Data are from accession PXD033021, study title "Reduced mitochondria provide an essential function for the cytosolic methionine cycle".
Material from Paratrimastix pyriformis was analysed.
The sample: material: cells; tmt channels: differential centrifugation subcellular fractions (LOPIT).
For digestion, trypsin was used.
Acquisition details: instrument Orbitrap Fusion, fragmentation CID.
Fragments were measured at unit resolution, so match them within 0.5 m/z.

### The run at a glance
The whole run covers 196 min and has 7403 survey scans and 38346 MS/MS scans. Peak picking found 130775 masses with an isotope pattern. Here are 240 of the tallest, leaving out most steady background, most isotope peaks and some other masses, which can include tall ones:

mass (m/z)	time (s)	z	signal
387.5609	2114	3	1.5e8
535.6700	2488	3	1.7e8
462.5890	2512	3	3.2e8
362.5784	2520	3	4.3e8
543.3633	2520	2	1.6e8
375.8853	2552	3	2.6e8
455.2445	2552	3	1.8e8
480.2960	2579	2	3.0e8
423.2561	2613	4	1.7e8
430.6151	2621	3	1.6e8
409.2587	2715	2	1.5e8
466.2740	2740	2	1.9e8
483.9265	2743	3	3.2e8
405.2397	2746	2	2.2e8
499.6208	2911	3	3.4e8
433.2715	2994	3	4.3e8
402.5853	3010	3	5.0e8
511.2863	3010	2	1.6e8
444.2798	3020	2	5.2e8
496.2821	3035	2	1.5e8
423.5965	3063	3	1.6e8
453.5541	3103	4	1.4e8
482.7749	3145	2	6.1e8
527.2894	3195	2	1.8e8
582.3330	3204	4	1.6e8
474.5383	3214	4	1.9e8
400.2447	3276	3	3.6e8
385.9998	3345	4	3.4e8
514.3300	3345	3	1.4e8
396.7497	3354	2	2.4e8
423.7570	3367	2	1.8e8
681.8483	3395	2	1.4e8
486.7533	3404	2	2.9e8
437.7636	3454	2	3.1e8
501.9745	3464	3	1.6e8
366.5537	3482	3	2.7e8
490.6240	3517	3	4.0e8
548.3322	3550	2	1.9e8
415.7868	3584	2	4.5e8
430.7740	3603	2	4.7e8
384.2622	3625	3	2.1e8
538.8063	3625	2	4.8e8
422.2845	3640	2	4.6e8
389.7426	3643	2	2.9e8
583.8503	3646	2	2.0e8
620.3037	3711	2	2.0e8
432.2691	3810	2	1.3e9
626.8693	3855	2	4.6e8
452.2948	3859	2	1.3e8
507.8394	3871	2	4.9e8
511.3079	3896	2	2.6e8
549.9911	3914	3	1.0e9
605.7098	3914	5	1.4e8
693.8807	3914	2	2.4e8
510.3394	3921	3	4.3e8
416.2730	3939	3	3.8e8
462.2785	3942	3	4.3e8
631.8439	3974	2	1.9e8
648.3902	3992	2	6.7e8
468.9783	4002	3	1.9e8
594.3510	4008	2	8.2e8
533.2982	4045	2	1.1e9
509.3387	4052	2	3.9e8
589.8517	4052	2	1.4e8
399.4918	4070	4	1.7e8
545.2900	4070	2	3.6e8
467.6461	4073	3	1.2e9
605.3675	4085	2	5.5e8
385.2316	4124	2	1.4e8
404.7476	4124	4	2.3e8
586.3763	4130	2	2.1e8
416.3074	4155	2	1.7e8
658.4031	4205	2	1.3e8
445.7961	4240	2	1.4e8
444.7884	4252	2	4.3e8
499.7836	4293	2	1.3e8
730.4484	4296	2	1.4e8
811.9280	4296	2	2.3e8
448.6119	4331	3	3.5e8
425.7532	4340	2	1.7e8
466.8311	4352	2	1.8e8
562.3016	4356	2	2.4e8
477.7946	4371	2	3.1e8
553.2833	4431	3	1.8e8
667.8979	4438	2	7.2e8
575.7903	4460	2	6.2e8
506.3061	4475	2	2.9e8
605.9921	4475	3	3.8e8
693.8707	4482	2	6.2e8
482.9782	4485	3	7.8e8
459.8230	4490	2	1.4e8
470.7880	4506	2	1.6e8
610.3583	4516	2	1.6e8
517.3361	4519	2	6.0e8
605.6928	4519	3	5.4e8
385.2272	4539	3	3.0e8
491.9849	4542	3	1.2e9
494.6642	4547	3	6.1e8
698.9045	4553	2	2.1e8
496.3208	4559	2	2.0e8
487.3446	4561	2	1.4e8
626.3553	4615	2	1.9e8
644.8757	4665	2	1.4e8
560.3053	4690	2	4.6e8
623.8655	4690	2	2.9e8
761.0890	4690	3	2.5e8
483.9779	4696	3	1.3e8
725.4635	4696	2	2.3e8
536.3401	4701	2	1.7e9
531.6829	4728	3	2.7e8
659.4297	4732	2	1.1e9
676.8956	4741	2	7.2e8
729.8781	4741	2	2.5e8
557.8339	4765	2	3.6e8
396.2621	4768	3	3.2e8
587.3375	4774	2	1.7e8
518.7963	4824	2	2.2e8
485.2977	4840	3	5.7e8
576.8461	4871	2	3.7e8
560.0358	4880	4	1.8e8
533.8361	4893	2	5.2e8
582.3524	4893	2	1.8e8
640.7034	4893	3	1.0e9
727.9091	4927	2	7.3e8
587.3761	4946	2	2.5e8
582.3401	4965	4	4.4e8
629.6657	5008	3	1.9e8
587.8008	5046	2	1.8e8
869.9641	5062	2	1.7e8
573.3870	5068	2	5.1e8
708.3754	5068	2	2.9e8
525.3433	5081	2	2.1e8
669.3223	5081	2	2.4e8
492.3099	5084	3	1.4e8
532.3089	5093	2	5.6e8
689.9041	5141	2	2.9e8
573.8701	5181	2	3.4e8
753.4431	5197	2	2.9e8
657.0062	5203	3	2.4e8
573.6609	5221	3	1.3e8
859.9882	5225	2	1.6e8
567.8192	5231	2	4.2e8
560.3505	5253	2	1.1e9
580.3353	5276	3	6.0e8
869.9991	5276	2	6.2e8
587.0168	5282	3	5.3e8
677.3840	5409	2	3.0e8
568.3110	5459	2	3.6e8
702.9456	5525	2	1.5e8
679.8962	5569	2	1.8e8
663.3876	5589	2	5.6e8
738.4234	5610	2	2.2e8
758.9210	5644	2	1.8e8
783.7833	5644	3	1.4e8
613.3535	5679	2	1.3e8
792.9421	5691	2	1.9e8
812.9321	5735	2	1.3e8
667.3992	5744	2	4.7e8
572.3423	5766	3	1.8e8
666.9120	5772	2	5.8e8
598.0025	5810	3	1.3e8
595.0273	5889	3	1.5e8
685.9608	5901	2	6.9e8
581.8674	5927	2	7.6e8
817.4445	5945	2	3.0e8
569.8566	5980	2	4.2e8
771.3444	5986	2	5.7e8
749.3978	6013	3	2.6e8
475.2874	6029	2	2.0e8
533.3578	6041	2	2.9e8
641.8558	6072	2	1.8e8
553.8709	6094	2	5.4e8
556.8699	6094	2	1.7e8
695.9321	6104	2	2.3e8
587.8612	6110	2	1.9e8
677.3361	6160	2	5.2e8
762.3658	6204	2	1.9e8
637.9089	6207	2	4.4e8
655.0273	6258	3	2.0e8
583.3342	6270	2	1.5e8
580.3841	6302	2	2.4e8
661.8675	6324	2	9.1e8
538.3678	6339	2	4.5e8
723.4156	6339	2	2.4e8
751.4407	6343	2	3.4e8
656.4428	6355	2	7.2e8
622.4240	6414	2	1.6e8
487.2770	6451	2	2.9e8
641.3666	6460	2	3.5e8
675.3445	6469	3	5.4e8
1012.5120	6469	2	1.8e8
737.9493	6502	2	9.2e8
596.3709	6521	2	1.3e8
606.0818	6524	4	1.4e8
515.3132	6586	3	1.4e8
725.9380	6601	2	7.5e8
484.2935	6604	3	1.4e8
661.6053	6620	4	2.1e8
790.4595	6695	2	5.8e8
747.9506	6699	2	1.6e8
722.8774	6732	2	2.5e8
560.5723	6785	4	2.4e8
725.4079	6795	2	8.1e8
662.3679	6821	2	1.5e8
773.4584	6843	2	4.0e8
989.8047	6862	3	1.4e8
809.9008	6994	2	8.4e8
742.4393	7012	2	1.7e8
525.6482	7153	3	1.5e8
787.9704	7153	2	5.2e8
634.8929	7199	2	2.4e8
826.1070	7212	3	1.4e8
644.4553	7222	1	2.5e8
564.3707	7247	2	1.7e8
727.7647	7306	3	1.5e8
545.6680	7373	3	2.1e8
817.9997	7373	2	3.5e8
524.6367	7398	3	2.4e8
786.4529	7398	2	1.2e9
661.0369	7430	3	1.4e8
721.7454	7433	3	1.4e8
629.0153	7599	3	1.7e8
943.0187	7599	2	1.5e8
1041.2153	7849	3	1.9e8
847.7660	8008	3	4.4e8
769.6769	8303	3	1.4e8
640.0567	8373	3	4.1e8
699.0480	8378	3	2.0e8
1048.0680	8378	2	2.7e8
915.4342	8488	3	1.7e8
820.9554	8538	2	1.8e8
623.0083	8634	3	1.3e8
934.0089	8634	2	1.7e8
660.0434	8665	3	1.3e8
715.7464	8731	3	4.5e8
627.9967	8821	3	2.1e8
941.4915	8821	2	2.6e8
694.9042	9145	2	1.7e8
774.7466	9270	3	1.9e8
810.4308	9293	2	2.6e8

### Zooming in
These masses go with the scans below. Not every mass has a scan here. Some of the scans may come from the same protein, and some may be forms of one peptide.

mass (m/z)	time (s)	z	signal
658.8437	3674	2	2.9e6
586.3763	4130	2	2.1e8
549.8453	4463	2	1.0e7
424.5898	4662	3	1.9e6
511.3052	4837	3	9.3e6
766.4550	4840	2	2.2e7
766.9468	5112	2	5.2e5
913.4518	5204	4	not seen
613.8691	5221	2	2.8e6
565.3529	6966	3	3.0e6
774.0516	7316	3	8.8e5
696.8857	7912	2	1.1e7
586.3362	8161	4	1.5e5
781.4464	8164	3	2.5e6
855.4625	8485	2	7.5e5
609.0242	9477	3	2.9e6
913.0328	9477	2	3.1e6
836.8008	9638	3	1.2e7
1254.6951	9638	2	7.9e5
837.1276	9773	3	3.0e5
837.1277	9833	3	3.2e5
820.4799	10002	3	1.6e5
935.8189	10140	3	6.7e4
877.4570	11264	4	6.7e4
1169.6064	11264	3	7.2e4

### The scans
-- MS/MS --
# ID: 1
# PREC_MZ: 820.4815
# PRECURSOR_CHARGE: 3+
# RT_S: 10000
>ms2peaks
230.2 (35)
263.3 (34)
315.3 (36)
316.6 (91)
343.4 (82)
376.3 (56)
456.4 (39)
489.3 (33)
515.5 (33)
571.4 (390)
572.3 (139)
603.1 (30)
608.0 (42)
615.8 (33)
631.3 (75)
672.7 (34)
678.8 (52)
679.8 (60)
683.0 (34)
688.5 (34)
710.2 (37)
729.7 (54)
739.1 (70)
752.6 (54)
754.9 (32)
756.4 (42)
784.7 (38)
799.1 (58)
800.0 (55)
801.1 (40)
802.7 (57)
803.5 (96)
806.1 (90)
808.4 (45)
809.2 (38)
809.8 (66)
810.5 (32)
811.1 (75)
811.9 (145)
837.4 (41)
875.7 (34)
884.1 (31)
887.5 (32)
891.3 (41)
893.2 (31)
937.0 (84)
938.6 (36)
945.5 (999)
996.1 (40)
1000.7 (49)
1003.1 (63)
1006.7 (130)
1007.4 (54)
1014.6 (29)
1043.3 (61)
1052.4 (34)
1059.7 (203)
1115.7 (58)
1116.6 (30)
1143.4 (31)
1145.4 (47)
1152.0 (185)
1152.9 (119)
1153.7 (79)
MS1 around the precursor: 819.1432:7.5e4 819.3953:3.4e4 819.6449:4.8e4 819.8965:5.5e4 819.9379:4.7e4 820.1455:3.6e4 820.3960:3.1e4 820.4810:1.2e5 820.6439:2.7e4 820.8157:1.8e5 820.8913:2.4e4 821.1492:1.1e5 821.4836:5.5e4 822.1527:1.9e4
Ranking:
  (tmt)-IIDPATYLNQLIEDVRK(tmt): 0.99
Ions assigned: a1 at 315.3 | y3(2+) at 316.6 | b1 at 343.4 | y1 at 376.3 | b2 at 456.4 | b3 at 571.4 | b3 isotope at 572.3 | y3 at 631.3 | y11(2+) at 810.5 | y14(2+) at 945.5

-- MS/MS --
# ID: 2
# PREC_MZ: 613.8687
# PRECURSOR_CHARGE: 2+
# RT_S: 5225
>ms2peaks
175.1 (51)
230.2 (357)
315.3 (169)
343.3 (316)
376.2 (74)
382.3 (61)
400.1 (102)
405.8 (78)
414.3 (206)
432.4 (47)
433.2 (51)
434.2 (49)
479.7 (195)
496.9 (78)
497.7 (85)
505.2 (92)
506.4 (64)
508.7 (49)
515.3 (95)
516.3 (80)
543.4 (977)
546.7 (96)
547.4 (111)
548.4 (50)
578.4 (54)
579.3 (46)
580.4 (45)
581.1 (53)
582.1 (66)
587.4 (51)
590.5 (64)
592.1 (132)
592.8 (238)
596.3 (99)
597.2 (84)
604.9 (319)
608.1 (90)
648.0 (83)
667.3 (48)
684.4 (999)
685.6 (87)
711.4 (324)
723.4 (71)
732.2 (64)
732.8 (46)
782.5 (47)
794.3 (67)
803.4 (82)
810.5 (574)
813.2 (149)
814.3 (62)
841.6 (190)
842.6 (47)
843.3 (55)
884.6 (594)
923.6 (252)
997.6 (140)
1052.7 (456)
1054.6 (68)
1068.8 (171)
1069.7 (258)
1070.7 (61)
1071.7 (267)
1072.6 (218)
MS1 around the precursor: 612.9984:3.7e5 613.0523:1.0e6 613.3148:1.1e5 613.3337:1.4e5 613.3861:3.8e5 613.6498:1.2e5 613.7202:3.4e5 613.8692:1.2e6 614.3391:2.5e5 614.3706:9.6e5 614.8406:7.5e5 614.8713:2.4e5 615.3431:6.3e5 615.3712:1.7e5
Ranking:
  (tmt)-LAEPAVLER: 0.99
Ions assigned: y1 at 175.1 | a1 at 315.3 | b1 at 343.3 | y3-17 at 400.1 | b2 at 414.3 | a3 at 515.3 | b3 at 543.4 | y5 at 587.4 | precursor-18(2+) at 604.9 | y6-17 at 667.3 | y6 at 684.4 | b5 at 711.4 | a6 at 782.5 | b6 at 810.5 | y8 at 884.6 | b7 at 923.6 | b8 at 1052.7

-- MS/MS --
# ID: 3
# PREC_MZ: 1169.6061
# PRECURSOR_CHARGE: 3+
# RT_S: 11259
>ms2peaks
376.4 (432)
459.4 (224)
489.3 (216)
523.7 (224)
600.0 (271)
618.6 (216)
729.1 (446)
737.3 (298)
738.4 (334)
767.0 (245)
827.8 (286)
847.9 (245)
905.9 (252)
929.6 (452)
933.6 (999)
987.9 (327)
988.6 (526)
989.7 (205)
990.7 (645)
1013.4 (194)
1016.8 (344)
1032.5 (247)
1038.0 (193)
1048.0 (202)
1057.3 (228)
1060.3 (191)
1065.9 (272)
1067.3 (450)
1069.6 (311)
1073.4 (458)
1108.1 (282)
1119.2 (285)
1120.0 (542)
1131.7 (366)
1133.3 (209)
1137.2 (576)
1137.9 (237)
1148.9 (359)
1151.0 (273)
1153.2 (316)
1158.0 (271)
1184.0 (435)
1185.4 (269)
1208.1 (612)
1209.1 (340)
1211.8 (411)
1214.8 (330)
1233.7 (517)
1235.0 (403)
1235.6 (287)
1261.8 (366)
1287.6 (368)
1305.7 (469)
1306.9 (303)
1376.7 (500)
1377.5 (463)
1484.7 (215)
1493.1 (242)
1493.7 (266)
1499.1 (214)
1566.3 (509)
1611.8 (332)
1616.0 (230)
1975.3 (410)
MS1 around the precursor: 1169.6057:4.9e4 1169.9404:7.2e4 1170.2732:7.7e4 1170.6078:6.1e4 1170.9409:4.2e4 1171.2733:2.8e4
Ranking:
  (tmt)-SLGYVTDDMTDALTYVGVAADEGPVTLFK(tmt): 0.99
Ions assigned: y1 at 376.4 | a3 at 459.4 | y2 at 523.7 | y13(2+) at 767.0 | b14-18(2+) at 847.9 | b15-18(2+) at 929.6 | y6 at 933.6 | b16(2+) at 987.9 | y7 at 990.7 | b17(2+) at 1016.8 | b18-18(2+) at 1057.3 | b18(2+) at 1065.9 | y8 at 1120.0 | b20(2+) at 1137.2 | y20(2+) at 1148.9 | b9 at 1211.8 | y9 at 1235.0 | b23(2+) at 1287.6 | y10 at 1305.7 | y11 at 1376.7 | y11 isotope at 1377.5 | b27(2+) at 1493.1 | b28(2+) at 1566.3 | b13 at 1611.8

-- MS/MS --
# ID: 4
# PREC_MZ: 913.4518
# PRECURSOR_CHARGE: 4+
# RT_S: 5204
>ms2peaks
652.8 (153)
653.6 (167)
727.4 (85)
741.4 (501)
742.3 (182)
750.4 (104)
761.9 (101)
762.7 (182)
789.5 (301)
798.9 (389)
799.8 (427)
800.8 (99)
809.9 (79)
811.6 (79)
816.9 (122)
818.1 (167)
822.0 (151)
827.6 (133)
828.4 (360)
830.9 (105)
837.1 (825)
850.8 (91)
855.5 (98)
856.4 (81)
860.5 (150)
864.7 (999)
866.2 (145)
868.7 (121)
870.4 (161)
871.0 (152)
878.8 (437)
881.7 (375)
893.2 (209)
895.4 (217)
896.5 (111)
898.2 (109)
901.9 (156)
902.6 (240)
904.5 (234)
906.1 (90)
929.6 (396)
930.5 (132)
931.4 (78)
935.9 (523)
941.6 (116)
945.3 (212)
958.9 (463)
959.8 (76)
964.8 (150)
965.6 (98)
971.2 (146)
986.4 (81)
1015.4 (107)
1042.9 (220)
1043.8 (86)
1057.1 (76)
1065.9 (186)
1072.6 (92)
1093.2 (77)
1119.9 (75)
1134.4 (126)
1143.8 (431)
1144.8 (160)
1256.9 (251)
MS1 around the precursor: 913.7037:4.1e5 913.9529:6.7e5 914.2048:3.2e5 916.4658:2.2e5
Ranking:
  (tmt)-TC(cam)PDDK(tmt)ESGEC(cam)QYTHQLTLTSPTPAISR: 0.99
Ions assigned: y7 at 741.4 | y7 isotope at 742.3 | b10(2+) at 789.5 | y8 at 828.4 | b17(3+) at 837.1 | y9 at 929.6 | y9 isotope at 930.5 | y11 at 1143.8 | y11 isotope at 1144.8 | y12 at 1256.9

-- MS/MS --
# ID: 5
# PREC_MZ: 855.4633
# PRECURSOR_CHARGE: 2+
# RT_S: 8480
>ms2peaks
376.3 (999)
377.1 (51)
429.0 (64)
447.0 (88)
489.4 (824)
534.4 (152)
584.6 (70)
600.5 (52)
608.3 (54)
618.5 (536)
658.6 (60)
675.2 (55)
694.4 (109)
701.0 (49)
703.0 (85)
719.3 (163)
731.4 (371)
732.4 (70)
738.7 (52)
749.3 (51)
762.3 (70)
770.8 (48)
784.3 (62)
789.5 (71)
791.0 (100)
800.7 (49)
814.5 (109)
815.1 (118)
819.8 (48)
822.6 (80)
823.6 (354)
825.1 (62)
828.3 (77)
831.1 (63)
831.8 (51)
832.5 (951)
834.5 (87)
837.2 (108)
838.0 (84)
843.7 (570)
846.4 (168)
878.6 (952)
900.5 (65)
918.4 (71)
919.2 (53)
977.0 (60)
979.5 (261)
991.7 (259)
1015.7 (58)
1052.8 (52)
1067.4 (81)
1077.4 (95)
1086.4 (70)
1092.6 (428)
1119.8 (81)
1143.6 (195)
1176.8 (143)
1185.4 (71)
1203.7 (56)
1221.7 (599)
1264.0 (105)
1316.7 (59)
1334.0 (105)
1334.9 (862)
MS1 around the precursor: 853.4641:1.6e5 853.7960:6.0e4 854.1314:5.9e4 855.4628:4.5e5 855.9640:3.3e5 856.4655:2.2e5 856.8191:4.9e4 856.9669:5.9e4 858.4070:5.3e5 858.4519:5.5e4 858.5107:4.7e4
Ranking:
  (ac)-STSESGQIFLELK(tmt): 0.99
Ions assigned: y1 at 376.3 | y1 isotope at 377.1 | y2 at 489.4 | b5 at 534.4 | y3-18 at 600.5 | y3 at 618.5 | b7 at 719.3 | y4 at 731.4 | y4 isotope at 732.4 | y12(2+) at 791.0 | b8-18 at 814.5 | b8 at 832.5 | precursor-18(2+) at 846.4 | y5 at 878.6 | b9 at 979.5 | y6 at 991.7 | b10 at 1092.6 | y7 at 1119.8 | y8 at 1176.8 | b11-18 at 1203.7 | b11 at 1221.7 | y9 at 1264.0 | b12-18 at 1316.7 | b12 at 1334.9

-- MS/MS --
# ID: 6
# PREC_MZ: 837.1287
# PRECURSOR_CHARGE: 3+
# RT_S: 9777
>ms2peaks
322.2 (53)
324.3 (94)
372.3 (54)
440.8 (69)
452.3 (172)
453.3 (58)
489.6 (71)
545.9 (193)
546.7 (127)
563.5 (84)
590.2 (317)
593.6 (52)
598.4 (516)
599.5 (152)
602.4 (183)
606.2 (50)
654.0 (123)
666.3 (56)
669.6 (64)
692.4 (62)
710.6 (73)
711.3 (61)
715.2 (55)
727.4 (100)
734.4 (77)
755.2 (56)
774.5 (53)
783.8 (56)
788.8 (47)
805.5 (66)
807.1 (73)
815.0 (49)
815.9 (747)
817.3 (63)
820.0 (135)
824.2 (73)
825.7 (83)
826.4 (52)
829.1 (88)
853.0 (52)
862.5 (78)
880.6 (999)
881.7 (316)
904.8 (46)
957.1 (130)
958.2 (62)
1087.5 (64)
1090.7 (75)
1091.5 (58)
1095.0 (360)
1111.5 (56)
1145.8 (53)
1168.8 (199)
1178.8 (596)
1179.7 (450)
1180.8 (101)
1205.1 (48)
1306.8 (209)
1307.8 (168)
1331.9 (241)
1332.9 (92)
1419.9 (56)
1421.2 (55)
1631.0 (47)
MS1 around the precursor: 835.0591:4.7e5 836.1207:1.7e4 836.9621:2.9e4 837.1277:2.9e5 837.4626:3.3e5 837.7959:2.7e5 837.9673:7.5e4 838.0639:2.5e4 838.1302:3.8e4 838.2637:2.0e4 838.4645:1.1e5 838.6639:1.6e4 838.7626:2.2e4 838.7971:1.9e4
Ranking:
  (tmt)-AAPQ(deam)PGQPILQPFELEQLFR: 0.80
  (tmt)-AAPQPGQ(deam)PILQPFELEQLFR: 0.15
Ions assigned under the best match: y2 at 322.2 | b2 at 372.3 | b9(2+) at 545.9 | y4 at 563.5 | y9(2+) at 590.2 | b10-18(2+) at 593.6 | b4 at 598.4 | b4 isotope at 599.5 | b10(2+) at 602.4 | y10(2+) at 654.0 | y5 at 692.4 | y11(2+) at 710.6 | b12(2+) at 715.2 | y6 at 805.5 | y13(2+) at 815.9 | b14(2+) at 853.0 | b7-18 at 862.5 | b7 at 880.6 | b7 isotope at 881.7 | b9 at 1090.7 | b9 isotope at 1091.5 | b18(2+) at 1095.0 | y9 at 1178.8 | y9 isotope at 1179.7 | y10 at 1306.8 | y10 isotope at 1307.8 | b11 at 1331.9 | b11 isotope at 1332.9 | y11 at 1419.9

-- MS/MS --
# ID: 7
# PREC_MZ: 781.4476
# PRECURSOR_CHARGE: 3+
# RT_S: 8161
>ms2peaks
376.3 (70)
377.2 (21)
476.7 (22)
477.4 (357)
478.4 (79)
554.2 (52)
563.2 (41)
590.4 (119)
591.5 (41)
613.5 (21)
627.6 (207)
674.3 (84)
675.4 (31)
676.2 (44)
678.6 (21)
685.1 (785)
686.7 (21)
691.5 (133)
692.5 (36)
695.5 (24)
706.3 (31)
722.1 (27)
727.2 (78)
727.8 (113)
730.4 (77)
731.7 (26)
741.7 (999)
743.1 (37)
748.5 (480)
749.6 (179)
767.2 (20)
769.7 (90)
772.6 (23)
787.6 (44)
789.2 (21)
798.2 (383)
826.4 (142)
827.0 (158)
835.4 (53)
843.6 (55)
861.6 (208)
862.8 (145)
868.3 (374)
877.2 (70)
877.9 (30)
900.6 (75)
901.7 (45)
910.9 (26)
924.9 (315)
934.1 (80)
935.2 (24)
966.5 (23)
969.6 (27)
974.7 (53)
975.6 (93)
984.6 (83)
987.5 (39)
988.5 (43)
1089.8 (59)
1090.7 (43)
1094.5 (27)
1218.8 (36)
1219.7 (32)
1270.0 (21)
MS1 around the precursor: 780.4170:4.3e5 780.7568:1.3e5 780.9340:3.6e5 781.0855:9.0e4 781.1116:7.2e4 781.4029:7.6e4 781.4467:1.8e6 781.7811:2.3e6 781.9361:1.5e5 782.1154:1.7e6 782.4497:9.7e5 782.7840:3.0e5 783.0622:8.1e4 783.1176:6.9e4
Ranking:
  (tmt)-ELSDLISHEDIIGTITK(tmt): 0.99
Ions assigned: y1 at 376.3 | y1 isotope at 377.2 | y2 at 477.4 | y2 isotope at 478.4 | y3 at 590.4 | y3 isotope at 591.5 | b9(2+) at 627.6 | b4 at 674.3 | b4 isotope at 675.4 | y10(2+) at 678.6 | b10(2+) at 685.1 | y4 at 691.5 | y4 isotope at 692.5 | y11(2+) at 722.1 | b11(2+) at 741.7 | y5 at 748.5 | y5 isotope at 749.6 | y12-18(2+) at 769.7 | b5 at 787.6 | b12(2+) at 798.2 | b13(2+) at 826.4 | y6-18 at 843.6 | y6 at 861.6 | y6 isotope at 862.8 | b14-18(2+) at 868.3 | b6 at 900.6 | b6 isotope at 901.7 | b7-18 at 969.6 | y7 at 974.7 | y8 at 1089.8 | y8 isotope at 1090.7 | y9 at 1218.8 | y9 isotope at 1219.7

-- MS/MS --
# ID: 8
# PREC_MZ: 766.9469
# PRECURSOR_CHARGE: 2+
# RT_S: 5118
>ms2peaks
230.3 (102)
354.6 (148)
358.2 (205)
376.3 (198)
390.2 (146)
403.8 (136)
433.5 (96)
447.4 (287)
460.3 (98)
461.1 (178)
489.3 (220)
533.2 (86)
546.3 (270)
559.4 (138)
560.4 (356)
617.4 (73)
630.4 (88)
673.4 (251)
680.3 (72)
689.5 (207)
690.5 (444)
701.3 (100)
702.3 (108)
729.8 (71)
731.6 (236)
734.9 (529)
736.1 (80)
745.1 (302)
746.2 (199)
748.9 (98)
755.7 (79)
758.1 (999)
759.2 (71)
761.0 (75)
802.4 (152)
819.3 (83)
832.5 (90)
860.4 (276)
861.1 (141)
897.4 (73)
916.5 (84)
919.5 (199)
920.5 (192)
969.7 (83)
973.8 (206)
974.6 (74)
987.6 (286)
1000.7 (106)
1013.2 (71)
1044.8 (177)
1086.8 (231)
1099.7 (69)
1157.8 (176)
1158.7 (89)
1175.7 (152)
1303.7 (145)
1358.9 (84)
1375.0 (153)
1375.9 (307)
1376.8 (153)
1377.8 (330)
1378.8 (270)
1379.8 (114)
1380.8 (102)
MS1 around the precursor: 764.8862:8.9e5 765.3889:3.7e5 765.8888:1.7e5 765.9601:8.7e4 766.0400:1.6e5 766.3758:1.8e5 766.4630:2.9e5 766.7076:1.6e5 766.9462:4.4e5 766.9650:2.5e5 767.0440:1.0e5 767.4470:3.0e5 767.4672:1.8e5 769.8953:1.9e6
Ranking:
  (tmt)-QMAIQ(deam)NAVAK(tmt): 0.99
Ions assigned: b1 at 358.2 | y1 at 376.3 | y2 at 447.4 | a2 at 461.1 | b2 at 489.3 | y3 at 546.3 | b3 at 560.4 | y4 at 617.4 | b4 at 673.4 | y5 at 731.6 | precursor-18(2+) at 758.1 | b5 at 802.4 | y6 at 860.4 | b6 at 916.5 | b7-18 at 969.7 | y7 at 973.8 | y7 isotope at 974.6 | b7 at 987.6 | y8 at 1044.8 | b8 at 1086.8 | b9 at 1157.8 | b9 isotope at 1158.7 | y9 at 1175.7

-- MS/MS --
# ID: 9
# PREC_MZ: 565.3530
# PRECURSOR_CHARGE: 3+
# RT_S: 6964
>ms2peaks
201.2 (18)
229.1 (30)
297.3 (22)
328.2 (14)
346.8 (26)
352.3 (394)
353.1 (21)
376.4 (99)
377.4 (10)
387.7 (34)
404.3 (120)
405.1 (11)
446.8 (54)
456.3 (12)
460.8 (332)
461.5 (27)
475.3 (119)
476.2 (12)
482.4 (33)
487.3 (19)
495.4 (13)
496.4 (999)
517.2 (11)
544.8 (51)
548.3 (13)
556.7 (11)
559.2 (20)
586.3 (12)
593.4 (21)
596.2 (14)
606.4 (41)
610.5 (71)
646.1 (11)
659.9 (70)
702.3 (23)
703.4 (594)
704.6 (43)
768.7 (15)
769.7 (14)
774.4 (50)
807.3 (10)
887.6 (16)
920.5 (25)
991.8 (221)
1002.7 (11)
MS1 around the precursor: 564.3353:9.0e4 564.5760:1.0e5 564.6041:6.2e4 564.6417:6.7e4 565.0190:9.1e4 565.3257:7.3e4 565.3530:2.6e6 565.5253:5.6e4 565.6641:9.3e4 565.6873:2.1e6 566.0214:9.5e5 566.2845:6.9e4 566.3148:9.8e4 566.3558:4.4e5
Ranking:
  (tmt)-LLHVDLAPMVK(tmt): 0.99
Ions assigned: b3(2+) at 297.3 | b4(2+) at 346.8 | y4(2+) at 352.3 | y1 at 376.4 | y1 isotope at 377.4 | y5(2+) at 387.7 | b5(2+) at 404.3 | b6(2+) at 460.8 | y2 at 475.3 | y2 isotope at 476.2 | b7(2+) at 496.4 | b8(2+) at 544.8 | b3 at 593.4 | y3 at 606.4 | b9(2+) at 610.5 | b10(2+) at 659.9 | y4 at 703.4 | y5 at 774.4 | y6 at 887.6 | b6 at 920.5 | b7 at 991.8

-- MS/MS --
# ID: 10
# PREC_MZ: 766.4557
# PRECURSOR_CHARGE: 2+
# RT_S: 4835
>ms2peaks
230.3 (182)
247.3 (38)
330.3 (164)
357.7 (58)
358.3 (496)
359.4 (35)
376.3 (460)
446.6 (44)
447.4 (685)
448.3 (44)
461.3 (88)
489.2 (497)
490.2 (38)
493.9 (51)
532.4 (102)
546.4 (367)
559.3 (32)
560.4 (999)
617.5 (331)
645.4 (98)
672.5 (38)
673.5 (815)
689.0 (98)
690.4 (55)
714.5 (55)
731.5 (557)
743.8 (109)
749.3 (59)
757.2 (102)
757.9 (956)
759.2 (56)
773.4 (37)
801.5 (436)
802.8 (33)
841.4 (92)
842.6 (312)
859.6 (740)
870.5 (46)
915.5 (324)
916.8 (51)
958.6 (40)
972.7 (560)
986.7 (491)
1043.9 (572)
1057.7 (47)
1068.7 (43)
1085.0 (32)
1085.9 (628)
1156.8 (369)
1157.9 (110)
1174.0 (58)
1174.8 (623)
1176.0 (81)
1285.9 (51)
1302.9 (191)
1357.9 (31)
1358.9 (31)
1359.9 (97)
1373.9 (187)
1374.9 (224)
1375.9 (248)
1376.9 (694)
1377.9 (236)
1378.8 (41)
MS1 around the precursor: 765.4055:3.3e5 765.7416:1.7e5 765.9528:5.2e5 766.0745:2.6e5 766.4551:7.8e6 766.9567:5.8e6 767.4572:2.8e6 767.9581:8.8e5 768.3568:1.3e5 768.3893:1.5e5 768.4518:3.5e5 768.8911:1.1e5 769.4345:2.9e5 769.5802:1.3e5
Against scan 8, this peptide measures about 0.98 Da lighter. The peaks in common include scan 8's b2, b3, b4, y1, y2, y3, y4 and y5.
Ranking:
  (tmt)-QMAIQNAVAK(tmt): 0.99
Ions assigned: a1 at 330.3 | b1 at 358.3 | y1 at 376.3 | y2 at 447.4 | y2 isotope at 448.3 | a2 at 461.3 | b2 at 489.2 | b2 isotope at 490.2 | a3 at 532.4 | y3 at 546.4 | b3 at 560.4 | y4 at 617.5 | a4 at 645.4 | b4 at 673.5 | y5-17 at 714.5 | y5 at 731.5 | precursor-18(2+) at 757.9 | b5 at 801.5 | y6 at 859.6 | b6 at 915.5 | a7 at 958.6 | y7 at 972.7 | b7 at 986.7 | y8 at 1043.9 | a8 at 1057.7 | b8-17 at 1068.7 | b9 at 1156.8 | b9 isotope at 1157.9 | y9 at 1174.8 | y9 isotope at 1176.0

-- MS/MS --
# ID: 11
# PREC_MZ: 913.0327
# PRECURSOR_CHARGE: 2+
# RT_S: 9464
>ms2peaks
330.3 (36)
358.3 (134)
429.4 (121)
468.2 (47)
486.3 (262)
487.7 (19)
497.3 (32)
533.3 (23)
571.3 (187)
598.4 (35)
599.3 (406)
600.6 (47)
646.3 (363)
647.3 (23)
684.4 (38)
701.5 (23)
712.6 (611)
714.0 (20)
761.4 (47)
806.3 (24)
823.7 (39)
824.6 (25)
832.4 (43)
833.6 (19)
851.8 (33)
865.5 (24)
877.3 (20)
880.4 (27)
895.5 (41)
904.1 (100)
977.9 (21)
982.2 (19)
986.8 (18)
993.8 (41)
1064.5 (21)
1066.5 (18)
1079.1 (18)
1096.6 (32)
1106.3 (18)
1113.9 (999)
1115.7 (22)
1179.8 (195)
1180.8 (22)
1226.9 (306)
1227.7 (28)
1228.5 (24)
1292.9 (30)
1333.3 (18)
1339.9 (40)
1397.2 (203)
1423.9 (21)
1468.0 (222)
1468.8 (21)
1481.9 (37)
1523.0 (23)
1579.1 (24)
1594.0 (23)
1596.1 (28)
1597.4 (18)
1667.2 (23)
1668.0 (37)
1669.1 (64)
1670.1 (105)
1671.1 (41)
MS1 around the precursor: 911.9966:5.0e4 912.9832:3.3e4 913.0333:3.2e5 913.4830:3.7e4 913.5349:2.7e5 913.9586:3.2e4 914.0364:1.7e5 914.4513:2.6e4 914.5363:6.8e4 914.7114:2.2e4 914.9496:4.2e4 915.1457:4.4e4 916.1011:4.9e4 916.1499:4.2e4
Ranking:
  (tmt)-QAGIIPALADLMVAGR: 0.99
Ions assigned: a1 at 330.3 | b1 at 358.3 | b2 at 429.4 | b3 at 486.3 | y5 at 533.3 | a4 at 571.3 | b4 at 599.3 | y6 at 646.3 | y6 isotope at 647.3 | b5 at 712.6 | y7 at 761.4 | y8 at 832.4 | precursor-18(2+) at 904.1 | b8 at 993.8 | y11-17 at 1096.6 | y11 at 1113.9 | b10 at 1179.8 | b10 isotope at 1180.8 | y12 at 1226.9 | y12 isotope at 1227.7 | b11 at 1292.9 | y13 at 1339.9 | y14 at 1397.2 | b12 at 1423.9 | y15 at 1468.0 | y15 isotope at 1468.8 | b13 at 1523.0 | b14 at 1594.0

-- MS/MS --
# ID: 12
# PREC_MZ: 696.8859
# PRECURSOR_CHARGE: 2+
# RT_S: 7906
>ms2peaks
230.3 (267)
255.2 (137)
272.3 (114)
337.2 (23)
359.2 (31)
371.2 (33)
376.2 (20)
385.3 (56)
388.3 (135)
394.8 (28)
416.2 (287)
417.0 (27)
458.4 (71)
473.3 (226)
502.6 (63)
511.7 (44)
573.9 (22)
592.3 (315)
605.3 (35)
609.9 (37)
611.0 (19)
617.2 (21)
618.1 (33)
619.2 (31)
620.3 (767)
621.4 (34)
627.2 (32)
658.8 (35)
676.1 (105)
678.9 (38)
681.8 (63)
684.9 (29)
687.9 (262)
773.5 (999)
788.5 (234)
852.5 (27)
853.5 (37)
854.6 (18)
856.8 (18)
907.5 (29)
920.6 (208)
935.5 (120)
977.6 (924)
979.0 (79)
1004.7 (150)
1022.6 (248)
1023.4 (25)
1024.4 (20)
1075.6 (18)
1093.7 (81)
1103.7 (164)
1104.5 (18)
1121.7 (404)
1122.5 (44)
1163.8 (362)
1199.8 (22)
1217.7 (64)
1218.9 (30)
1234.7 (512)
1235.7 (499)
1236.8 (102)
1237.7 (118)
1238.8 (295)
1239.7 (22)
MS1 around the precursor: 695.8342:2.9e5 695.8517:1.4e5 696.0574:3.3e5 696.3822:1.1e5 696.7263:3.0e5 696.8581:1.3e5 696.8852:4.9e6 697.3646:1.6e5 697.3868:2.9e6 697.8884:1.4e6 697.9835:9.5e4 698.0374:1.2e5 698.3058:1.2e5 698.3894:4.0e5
Ranking:
  (tmt)-WGFPAFSVPR: 0.99
Ions assigned: y2-17 at 255.2 | y2 at 272.3 | y3 at 371.2 | a1 at 388.3 | b1 at 416.2 | b1 isotope at 417.0 | y4 at 458.4 | b2 at 473.3 | a3 at 592.3 | y5 at 605.3 | b3 at 620.3 | b3 isotope at 621.4 | precursor-18(2+) at 687.9 | y7 at 773.5 | b5 at 788.5 | a6 at 907.5 | y8 at 920.6 | b6 at 935.5 | y9 at 977.6 | b7-18 at 1004.7 | b7 at 1022.6 | b7 isotope at 1023.4 | a8 at 1093.7 | b8-18 at 1103.7 | b8 at 1121.7

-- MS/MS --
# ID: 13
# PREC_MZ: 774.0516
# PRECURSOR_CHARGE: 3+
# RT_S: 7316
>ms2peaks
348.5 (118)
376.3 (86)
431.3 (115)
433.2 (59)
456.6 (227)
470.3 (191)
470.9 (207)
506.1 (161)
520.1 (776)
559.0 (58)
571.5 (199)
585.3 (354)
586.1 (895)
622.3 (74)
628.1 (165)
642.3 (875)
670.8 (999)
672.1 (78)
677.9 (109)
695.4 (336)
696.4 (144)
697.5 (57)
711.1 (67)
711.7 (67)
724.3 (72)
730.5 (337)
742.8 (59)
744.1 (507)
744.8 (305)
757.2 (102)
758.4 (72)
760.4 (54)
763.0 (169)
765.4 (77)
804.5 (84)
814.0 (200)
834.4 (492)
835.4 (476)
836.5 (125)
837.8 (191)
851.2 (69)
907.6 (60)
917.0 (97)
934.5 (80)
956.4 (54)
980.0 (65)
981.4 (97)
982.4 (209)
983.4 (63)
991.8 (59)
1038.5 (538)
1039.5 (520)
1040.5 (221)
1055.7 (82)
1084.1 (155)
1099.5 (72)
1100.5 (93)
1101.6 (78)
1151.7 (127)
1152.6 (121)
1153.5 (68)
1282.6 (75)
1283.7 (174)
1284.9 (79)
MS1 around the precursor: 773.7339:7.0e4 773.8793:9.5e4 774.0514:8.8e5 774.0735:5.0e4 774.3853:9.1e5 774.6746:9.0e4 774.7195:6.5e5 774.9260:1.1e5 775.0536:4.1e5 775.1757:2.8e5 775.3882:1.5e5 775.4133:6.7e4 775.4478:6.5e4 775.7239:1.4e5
Ranking:
  (tmt)-QAEHPFVMLGFPDEFNGR: 0.99
Ions assigned: b4(2+) at 348.5 | b6(2+) at 470.3 | y9(2+) or b7(2+) at 520.1 | b8(2+) at 585.3 | y5 at 622.3 | y11(2+) or b9(2+) at 642.3 | b10(2+) at 670.8 | b4 at 695.4 | b4 isotope at 696.4 | b11(2+) at 744.1 | y14-18(2+) at 804.5 | y7 at 834.4 | y8 at 981.4 | y17(2+) at 982.4 | y9 or b7 at 1038.5 | y10 or b8-18 at 1151.7

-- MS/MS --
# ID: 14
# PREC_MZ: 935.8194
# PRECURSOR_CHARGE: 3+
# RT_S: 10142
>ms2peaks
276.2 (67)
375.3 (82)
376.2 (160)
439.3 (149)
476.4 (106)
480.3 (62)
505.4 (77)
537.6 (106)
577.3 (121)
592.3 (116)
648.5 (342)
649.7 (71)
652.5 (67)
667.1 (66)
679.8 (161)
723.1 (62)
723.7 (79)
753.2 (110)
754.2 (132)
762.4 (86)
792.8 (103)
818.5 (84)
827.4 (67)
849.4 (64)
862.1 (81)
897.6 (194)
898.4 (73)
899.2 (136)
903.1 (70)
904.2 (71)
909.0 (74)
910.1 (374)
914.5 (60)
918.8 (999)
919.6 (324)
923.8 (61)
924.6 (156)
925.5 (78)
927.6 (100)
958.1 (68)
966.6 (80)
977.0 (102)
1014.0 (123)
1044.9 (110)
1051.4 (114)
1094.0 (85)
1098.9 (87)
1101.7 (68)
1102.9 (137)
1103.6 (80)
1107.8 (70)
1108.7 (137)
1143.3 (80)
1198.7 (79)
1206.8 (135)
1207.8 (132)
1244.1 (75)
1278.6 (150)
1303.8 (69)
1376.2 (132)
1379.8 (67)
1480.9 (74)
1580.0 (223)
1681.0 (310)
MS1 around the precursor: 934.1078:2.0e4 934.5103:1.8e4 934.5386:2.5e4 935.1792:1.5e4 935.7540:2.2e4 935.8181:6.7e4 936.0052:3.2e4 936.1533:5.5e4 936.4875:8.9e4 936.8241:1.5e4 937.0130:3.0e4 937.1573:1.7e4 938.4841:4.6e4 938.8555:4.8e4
Ranking:
  (tmt)-C(cam)DVLDQLSTIAYNASYGLSEK(tmt): 0.90
Ions assigned: y1 at 376.2 | y3 at 592.3 | b11(2+) at 723.7 | y5 at 762.4 | b13(2+) at 862.1 | b14(2+) at 897.6 | y15-18(2+) at 914.5 | y15(2+) at 923.8 | y17(2+) at 1044.9 | b17(2+) at 1051.4 | y18(2+) at 1101.7 | b18(2+) at 1107.8 | b20-18(2+) at 1206.8

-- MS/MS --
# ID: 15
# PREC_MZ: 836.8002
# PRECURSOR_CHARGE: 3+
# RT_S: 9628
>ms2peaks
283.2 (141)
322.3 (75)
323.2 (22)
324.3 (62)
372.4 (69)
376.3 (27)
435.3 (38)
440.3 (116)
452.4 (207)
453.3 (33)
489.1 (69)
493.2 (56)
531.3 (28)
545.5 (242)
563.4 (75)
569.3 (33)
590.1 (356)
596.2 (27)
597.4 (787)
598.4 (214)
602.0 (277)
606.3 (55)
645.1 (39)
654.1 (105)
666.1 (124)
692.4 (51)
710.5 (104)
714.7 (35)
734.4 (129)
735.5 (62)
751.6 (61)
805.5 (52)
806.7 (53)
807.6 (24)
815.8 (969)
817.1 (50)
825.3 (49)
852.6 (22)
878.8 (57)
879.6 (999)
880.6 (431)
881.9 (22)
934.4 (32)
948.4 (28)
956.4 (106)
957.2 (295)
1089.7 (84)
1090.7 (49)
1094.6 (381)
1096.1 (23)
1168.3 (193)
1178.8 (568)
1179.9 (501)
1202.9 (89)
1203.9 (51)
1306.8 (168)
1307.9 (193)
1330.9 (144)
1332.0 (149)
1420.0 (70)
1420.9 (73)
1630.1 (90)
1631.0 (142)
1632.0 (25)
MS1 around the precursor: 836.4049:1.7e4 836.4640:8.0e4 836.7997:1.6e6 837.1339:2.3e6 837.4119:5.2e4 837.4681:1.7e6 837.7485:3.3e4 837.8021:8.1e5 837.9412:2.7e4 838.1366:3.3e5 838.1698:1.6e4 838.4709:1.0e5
Ranking:
  (tmt)-AAPQPGQPILQPFELEQLFR: 0.99
Ions assigned: y2 at 322.3 | b2 at 372.4 | y3 at 435.3 | b7(2+) at 440.3 | b3-17 at 452.4 | b3-17 isotope at 453.3 | y4-18 or b9(2+) at 545.5 | y4 at 563.4 | y9(2+) at 590.1 | b4 at 597.4 | b4 isotope at 598.4 | b10(2+) at 602.0 | y10-18(2+) at 645.1 | y10(2+) at 654.1 | b11(2+) at 666.1 | y5 at 692.4 | y11(2+) at 710.5 | b12(2+) at 714.7 | b6-17 at 734.4 | b6-17 isotope at 735.5 | b6 at 751.6 | y6 at 805.5 | y13-18(2+) at 806.7 | y13(2+) at 815.8 | b14(2+) at 852.6 | b7 or y14(2+) at 879.6 | y7 at 934.4 | y16(2+) at 956.4 | b9 at 1089.7 | b9 isotope at 1090.7 | b18(2+) at 1094.6 | y9 at 1178.8 | y9 isotope at 1179.9 | b10 at 1202.9 | b10 isotope at 1203.9 | y10 at 1306.8 | b11 at 1330.9 | b11 isotope at 1332.0 | y11 at 1420.0 | y11 isotope at 1420.9 | y13 at 1630.1

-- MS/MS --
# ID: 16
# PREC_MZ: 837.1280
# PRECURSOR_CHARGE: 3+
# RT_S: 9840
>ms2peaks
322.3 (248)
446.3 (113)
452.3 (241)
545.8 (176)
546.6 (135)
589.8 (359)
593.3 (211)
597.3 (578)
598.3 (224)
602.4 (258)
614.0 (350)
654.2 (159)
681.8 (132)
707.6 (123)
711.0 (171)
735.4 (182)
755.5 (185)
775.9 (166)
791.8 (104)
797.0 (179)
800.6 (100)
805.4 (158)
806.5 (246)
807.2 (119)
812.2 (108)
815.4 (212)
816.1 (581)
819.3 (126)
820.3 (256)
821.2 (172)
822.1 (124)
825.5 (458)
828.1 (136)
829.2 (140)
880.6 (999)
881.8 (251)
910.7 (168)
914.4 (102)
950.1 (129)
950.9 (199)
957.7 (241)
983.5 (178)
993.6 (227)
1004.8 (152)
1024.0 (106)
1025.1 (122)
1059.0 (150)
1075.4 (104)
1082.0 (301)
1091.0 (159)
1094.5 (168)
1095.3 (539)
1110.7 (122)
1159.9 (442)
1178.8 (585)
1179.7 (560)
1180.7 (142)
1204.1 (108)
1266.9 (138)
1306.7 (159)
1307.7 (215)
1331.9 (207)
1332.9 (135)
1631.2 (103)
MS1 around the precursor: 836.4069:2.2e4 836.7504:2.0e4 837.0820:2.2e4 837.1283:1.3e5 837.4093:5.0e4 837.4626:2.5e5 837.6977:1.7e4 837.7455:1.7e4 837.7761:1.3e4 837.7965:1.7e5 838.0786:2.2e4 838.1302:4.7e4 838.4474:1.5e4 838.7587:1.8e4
Ranking:
  (tmt)-AAPQPGQ(deam)PILQPFELEQLFR: 0.50
  (tmt)-AAPQ(deam)PGQPILQPFELEQLFR: 0.35
Ions assigned under the best match: y2 at 322.3 | y9(2+) at 589.8 | b4 at 597.3 | b4 isotope at 598.3 | b10(2+) at 602.4 | y10(2+) at 654.2 | y6 at 805.4 | b7 at 880.6 | b7 isotope at 881.8 | y9 at 1178.8 | y10 at 1306.7 | b11 at 1331.9 | b11 isotope at 1332.9

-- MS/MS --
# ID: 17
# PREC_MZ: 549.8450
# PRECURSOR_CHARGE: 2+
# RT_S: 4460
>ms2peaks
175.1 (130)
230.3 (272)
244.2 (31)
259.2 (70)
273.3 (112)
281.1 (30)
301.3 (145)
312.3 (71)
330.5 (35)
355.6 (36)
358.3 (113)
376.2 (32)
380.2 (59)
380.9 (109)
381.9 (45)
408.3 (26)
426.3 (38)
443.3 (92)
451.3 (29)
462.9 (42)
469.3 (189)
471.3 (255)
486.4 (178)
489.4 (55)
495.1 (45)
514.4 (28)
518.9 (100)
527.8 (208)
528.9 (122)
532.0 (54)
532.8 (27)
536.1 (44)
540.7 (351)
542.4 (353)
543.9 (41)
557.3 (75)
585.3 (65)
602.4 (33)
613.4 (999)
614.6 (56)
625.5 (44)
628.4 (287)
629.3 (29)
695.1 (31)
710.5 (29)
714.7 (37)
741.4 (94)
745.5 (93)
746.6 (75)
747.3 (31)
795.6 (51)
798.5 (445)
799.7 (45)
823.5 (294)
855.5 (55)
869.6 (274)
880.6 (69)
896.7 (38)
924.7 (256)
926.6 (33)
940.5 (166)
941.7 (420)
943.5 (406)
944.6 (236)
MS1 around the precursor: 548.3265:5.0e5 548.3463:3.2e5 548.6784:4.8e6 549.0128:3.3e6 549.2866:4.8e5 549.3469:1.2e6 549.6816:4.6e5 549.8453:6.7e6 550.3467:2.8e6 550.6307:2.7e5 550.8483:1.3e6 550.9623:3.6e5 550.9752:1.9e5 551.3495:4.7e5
Ranking:
  (tmt)-AGLAAPLTR: 0.99
Ions assigned: y1 at 175.1 | y2-17 at 259.2 | a1 at 273.3 | b1 at 301.3 | b2 at 358.3 | a3 at 443.3 | y4-17 at 469.3 | b3 at 471.3 | y4 at 486.4 | precursor-18(2+) at 540.7 | b4 at 542.4 | y5 at 557.3 | a5 at 585.3 | b5 at 613.4 | y6 at 628.4 | y6 isotope at 629.3 | b6 at 710.5 | y7 at 741.4 | y8 at 798.5 | y8 isotope at 799.7 | b7 at 823.5 | b8 at 924.7

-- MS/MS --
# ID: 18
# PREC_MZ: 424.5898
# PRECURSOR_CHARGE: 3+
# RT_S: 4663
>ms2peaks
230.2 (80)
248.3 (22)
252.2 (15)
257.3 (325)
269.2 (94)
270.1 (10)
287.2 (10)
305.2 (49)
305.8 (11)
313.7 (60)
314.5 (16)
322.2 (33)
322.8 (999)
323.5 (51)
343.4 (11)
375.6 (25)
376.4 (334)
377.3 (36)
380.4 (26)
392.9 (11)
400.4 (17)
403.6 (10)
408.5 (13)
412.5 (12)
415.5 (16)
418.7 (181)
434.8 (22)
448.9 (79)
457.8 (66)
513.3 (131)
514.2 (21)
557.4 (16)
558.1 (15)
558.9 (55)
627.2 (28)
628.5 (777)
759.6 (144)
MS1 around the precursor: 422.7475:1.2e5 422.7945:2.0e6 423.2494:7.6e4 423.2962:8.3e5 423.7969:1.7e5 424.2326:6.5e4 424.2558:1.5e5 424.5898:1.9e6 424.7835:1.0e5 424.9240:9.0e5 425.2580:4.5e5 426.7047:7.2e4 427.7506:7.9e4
Ranking:
  (tmt)-FGPLDHK(tmt): 0.40
Ions assigned: y2(2+) at 257.3 | b4(2+) at 322.8 | y1 at 376.4 | b1 at 377.3 | b5(2+) at 380.4 | precursor-18(3+) at 418.7 | y2 or b3-18 at 513.3 | y3 at 628.5 | b5 at 759.6

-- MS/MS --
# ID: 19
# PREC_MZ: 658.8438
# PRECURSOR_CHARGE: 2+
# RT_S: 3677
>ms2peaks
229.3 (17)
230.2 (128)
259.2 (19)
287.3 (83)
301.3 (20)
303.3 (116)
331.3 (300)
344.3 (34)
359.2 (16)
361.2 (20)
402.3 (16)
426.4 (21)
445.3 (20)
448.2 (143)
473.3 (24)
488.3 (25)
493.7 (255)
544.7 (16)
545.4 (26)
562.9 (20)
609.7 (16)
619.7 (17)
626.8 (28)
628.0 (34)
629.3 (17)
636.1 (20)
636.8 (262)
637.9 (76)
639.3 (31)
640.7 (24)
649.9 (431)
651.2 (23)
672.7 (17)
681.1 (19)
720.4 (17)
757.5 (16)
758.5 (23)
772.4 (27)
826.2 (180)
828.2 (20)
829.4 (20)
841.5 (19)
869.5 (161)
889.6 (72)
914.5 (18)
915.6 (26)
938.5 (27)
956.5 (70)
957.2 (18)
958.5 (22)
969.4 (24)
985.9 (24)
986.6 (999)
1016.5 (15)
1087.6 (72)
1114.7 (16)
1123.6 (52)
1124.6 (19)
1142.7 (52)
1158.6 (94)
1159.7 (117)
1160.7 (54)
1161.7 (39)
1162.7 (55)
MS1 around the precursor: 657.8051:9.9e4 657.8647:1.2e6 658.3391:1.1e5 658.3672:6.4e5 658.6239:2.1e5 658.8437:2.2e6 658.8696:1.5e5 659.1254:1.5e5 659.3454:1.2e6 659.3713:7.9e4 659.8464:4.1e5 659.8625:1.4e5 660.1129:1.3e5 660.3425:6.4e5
Ranking:
  (tmt)-TPPNTESWR: 0.85
Ions assigned: a1 at 303.3 | b1 at 331.3 | y2-17 at 344.3 | y7(2+) at 445.3 | y3 at 448.2 | y8(2+) at 493.7 | b4 at 639.3 | precursor-18(2+) at 649.9 | b6 at 869.5 | y7 at 889.6 | b7-18 at 938.5 | b7 at 956.5 | y8 at 986.6 | b8 at 1142.7

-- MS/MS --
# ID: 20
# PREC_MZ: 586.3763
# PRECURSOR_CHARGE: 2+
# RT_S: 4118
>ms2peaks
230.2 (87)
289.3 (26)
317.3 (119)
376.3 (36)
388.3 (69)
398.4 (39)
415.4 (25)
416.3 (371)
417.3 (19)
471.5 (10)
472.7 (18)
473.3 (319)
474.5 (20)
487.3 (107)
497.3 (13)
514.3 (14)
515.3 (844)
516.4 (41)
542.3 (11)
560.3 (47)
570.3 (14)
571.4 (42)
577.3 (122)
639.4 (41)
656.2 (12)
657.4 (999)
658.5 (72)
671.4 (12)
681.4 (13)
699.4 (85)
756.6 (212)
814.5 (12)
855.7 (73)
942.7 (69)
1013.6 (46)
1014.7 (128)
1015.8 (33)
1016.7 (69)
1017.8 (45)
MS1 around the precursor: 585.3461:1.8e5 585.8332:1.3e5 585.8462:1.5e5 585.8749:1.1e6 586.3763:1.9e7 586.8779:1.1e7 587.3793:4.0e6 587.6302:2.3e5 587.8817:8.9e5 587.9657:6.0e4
Ranking:
  (tmt)-EGVALPK(tmt): 0.45
Ions assigned: y1 at 376.3 | a2 at 388.3 | b2-18 at 398.4 | b2 at 416.3 | b2 isotope at 417.3 | y2 at 473.3 | y2 isotope at 474.5 | a3 at 487.3 | b3-18 at 497.3 | b3 at 515.3 | b3 isotope at 516.4 | precursor-18(2+) at 577.3 | y4-18 at 639.4 | y4 at 657.4 | y4 isotope at 658.5 | b5-18 at 681.4 | b5 at 699.4 | y5 at 756.6

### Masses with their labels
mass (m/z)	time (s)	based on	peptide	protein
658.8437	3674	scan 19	(tmt)-TPPNTESWR	Uncharacterized protein (A0ABQ8UG67)
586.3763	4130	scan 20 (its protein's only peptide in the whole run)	(tmt)-EGVALPK(tmt) (only a guess)	SAM-dependent methyltransferase (A0ABQ8UMB4), if the peptide is right (rests on one peptide)
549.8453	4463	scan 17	(tmt)-AGLAAPLTR	Uncharacterized protein (A0ABQ8U6N1)
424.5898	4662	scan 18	(tmt)-FGPLDHK(tmt) (only a guess)	Replication factor C subunit 5 (A0ABQ8ULH6), if the peptide is right
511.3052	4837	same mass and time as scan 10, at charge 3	(tmt)-QMAIQNAVAK(tmt)	DUF541 domain-containing protein (A0ABQ8UTR7)
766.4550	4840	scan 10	(tmt)-QMAIQNAVAK(tmt)	DUF541 domain-containing protein (A0ABQ8UTR7)
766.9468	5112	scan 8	(tmt)-QMAIQ(deam)NAVAK(tmt)	DUF541 domain-containing protein (A0ABQ8UTR7)
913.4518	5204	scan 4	(tmt)-TC(cam)PDDK(tmt)ESGEC(cam)QYTHQLTLTSPTPAISR	Uncharacterized protein (A0ABQ8UG67)
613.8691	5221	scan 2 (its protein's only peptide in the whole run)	(tmt)-LAEPAVLER	Uncharacterized protein (A0ABQ8UQ33) (rests on one peptide)
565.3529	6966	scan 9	(tmt)-LLHVDLAPMVK(tmt)	Replication factor C subunit 5 (A0ABQ8ULH6)
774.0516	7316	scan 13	(tmt)-QAEHPFVMLGFPDEFNGR	Uncharacterized protein (A0ABQ8UG67)
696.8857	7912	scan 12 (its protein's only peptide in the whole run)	(tmt)-WGFPAFSVPR	YeeE/YedE family protein (A0ABQ8U5N7) (rests on one peptide)
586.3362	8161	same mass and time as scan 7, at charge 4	(tmt)-ELSDLISHEDIIGTITK(tmt)	Replication factor C subunit 5 (A0ABQ8ULH6)
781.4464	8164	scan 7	(tmt)-ELSDLISHEDIIGTITK(tmt)	Replication factor C subunit 5 (A0ABQ8ULH6)
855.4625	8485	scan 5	(ac)-STSESGQIFLELK(tmt)	DUF541 domain-containing protein (A0ABQ8UTR7)
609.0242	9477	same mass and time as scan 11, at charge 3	(tmt)-QAGIIPALADLMVAGR	Uncharacterized protein (A0ABQ8U6N1)
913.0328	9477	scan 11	(tmt)-QAGIIPALADLMVAGR	Uncharacterized protein (A0ABQ8U6N1)
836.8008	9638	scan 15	(tmt)-AAPQPGQPILQPFELEQLFR	Uncharacterized protein (A0ABQ8U6N1)
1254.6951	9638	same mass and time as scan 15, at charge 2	(tmt)-AAPQPGQPILQPFELEQLFR	Uncharacterized protein (A0ABQ8U6N1)
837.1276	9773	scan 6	(tmt)-AAPQ(deam)PGQPILQPFELEQLFR (site uncertain)	Uncharacterized protein (A0ABQ8U6N1)
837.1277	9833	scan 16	(tmt)-AAPQPGQ(deam)PILQPFELEQLFR (site uncertain)	Uncharacterized protein (A0ABQ8U6N1)
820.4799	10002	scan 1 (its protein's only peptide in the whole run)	(tmt)-IIDPATYLNQLIEDVRK(tmt)	Nucleoside hydrolase (A0ABQ8UEM3) (rests on one peptide)
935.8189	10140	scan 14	(tmt)-C(cam)DVLDQLSTIAYNASYGLSEK(tmt)	Replication factor C subunit 5 (A0ABQ8ULH6)
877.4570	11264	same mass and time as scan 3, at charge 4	(tmt)-SLGYVTDDMTDALTYVGVAADEGPVTLFK(tmt)	Uncharacterized protein (A0ABQ8UG67)
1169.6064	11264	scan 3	(tmt)-SLGYVTDDMTDALTYVGVAADEGPVTLFK(tmt)	Uncharacterized protein (A0ABQ8UG67)

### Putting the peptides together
- Scans 3, 4, 13 and 19: 4 peptides of Uncharacterized protein (PAPYR_7184, A0ABQ8UG67). These scans cover residues 201-209, 272-299, 304-332 and 491-508 of its 663 residues.
- Scans 5, 8 and 10: 2 peptides of DUF541 domain-containing protein (PAPYR_2589, A0ABQ8UTR7). These scans cover residues 2-14 and 156-165 of its 282 residues.
- Scans 6, 11, 15, 16 and 17: 3 peptides of Uncharacterized protein (PAPYR_10154, A0ABQ8U6N1). These scans cover residues 108-116, 297-312 and 350-369 of its 371 residues.
- Scans 7, 9 and 14: 3 peptides of Replication factor C subunit 5 (PAPYR_3761, A0ABQ8ULH6). These scans cover residues 54-70 and 314-345 of its 375 residues. Scan 18 may belong here too.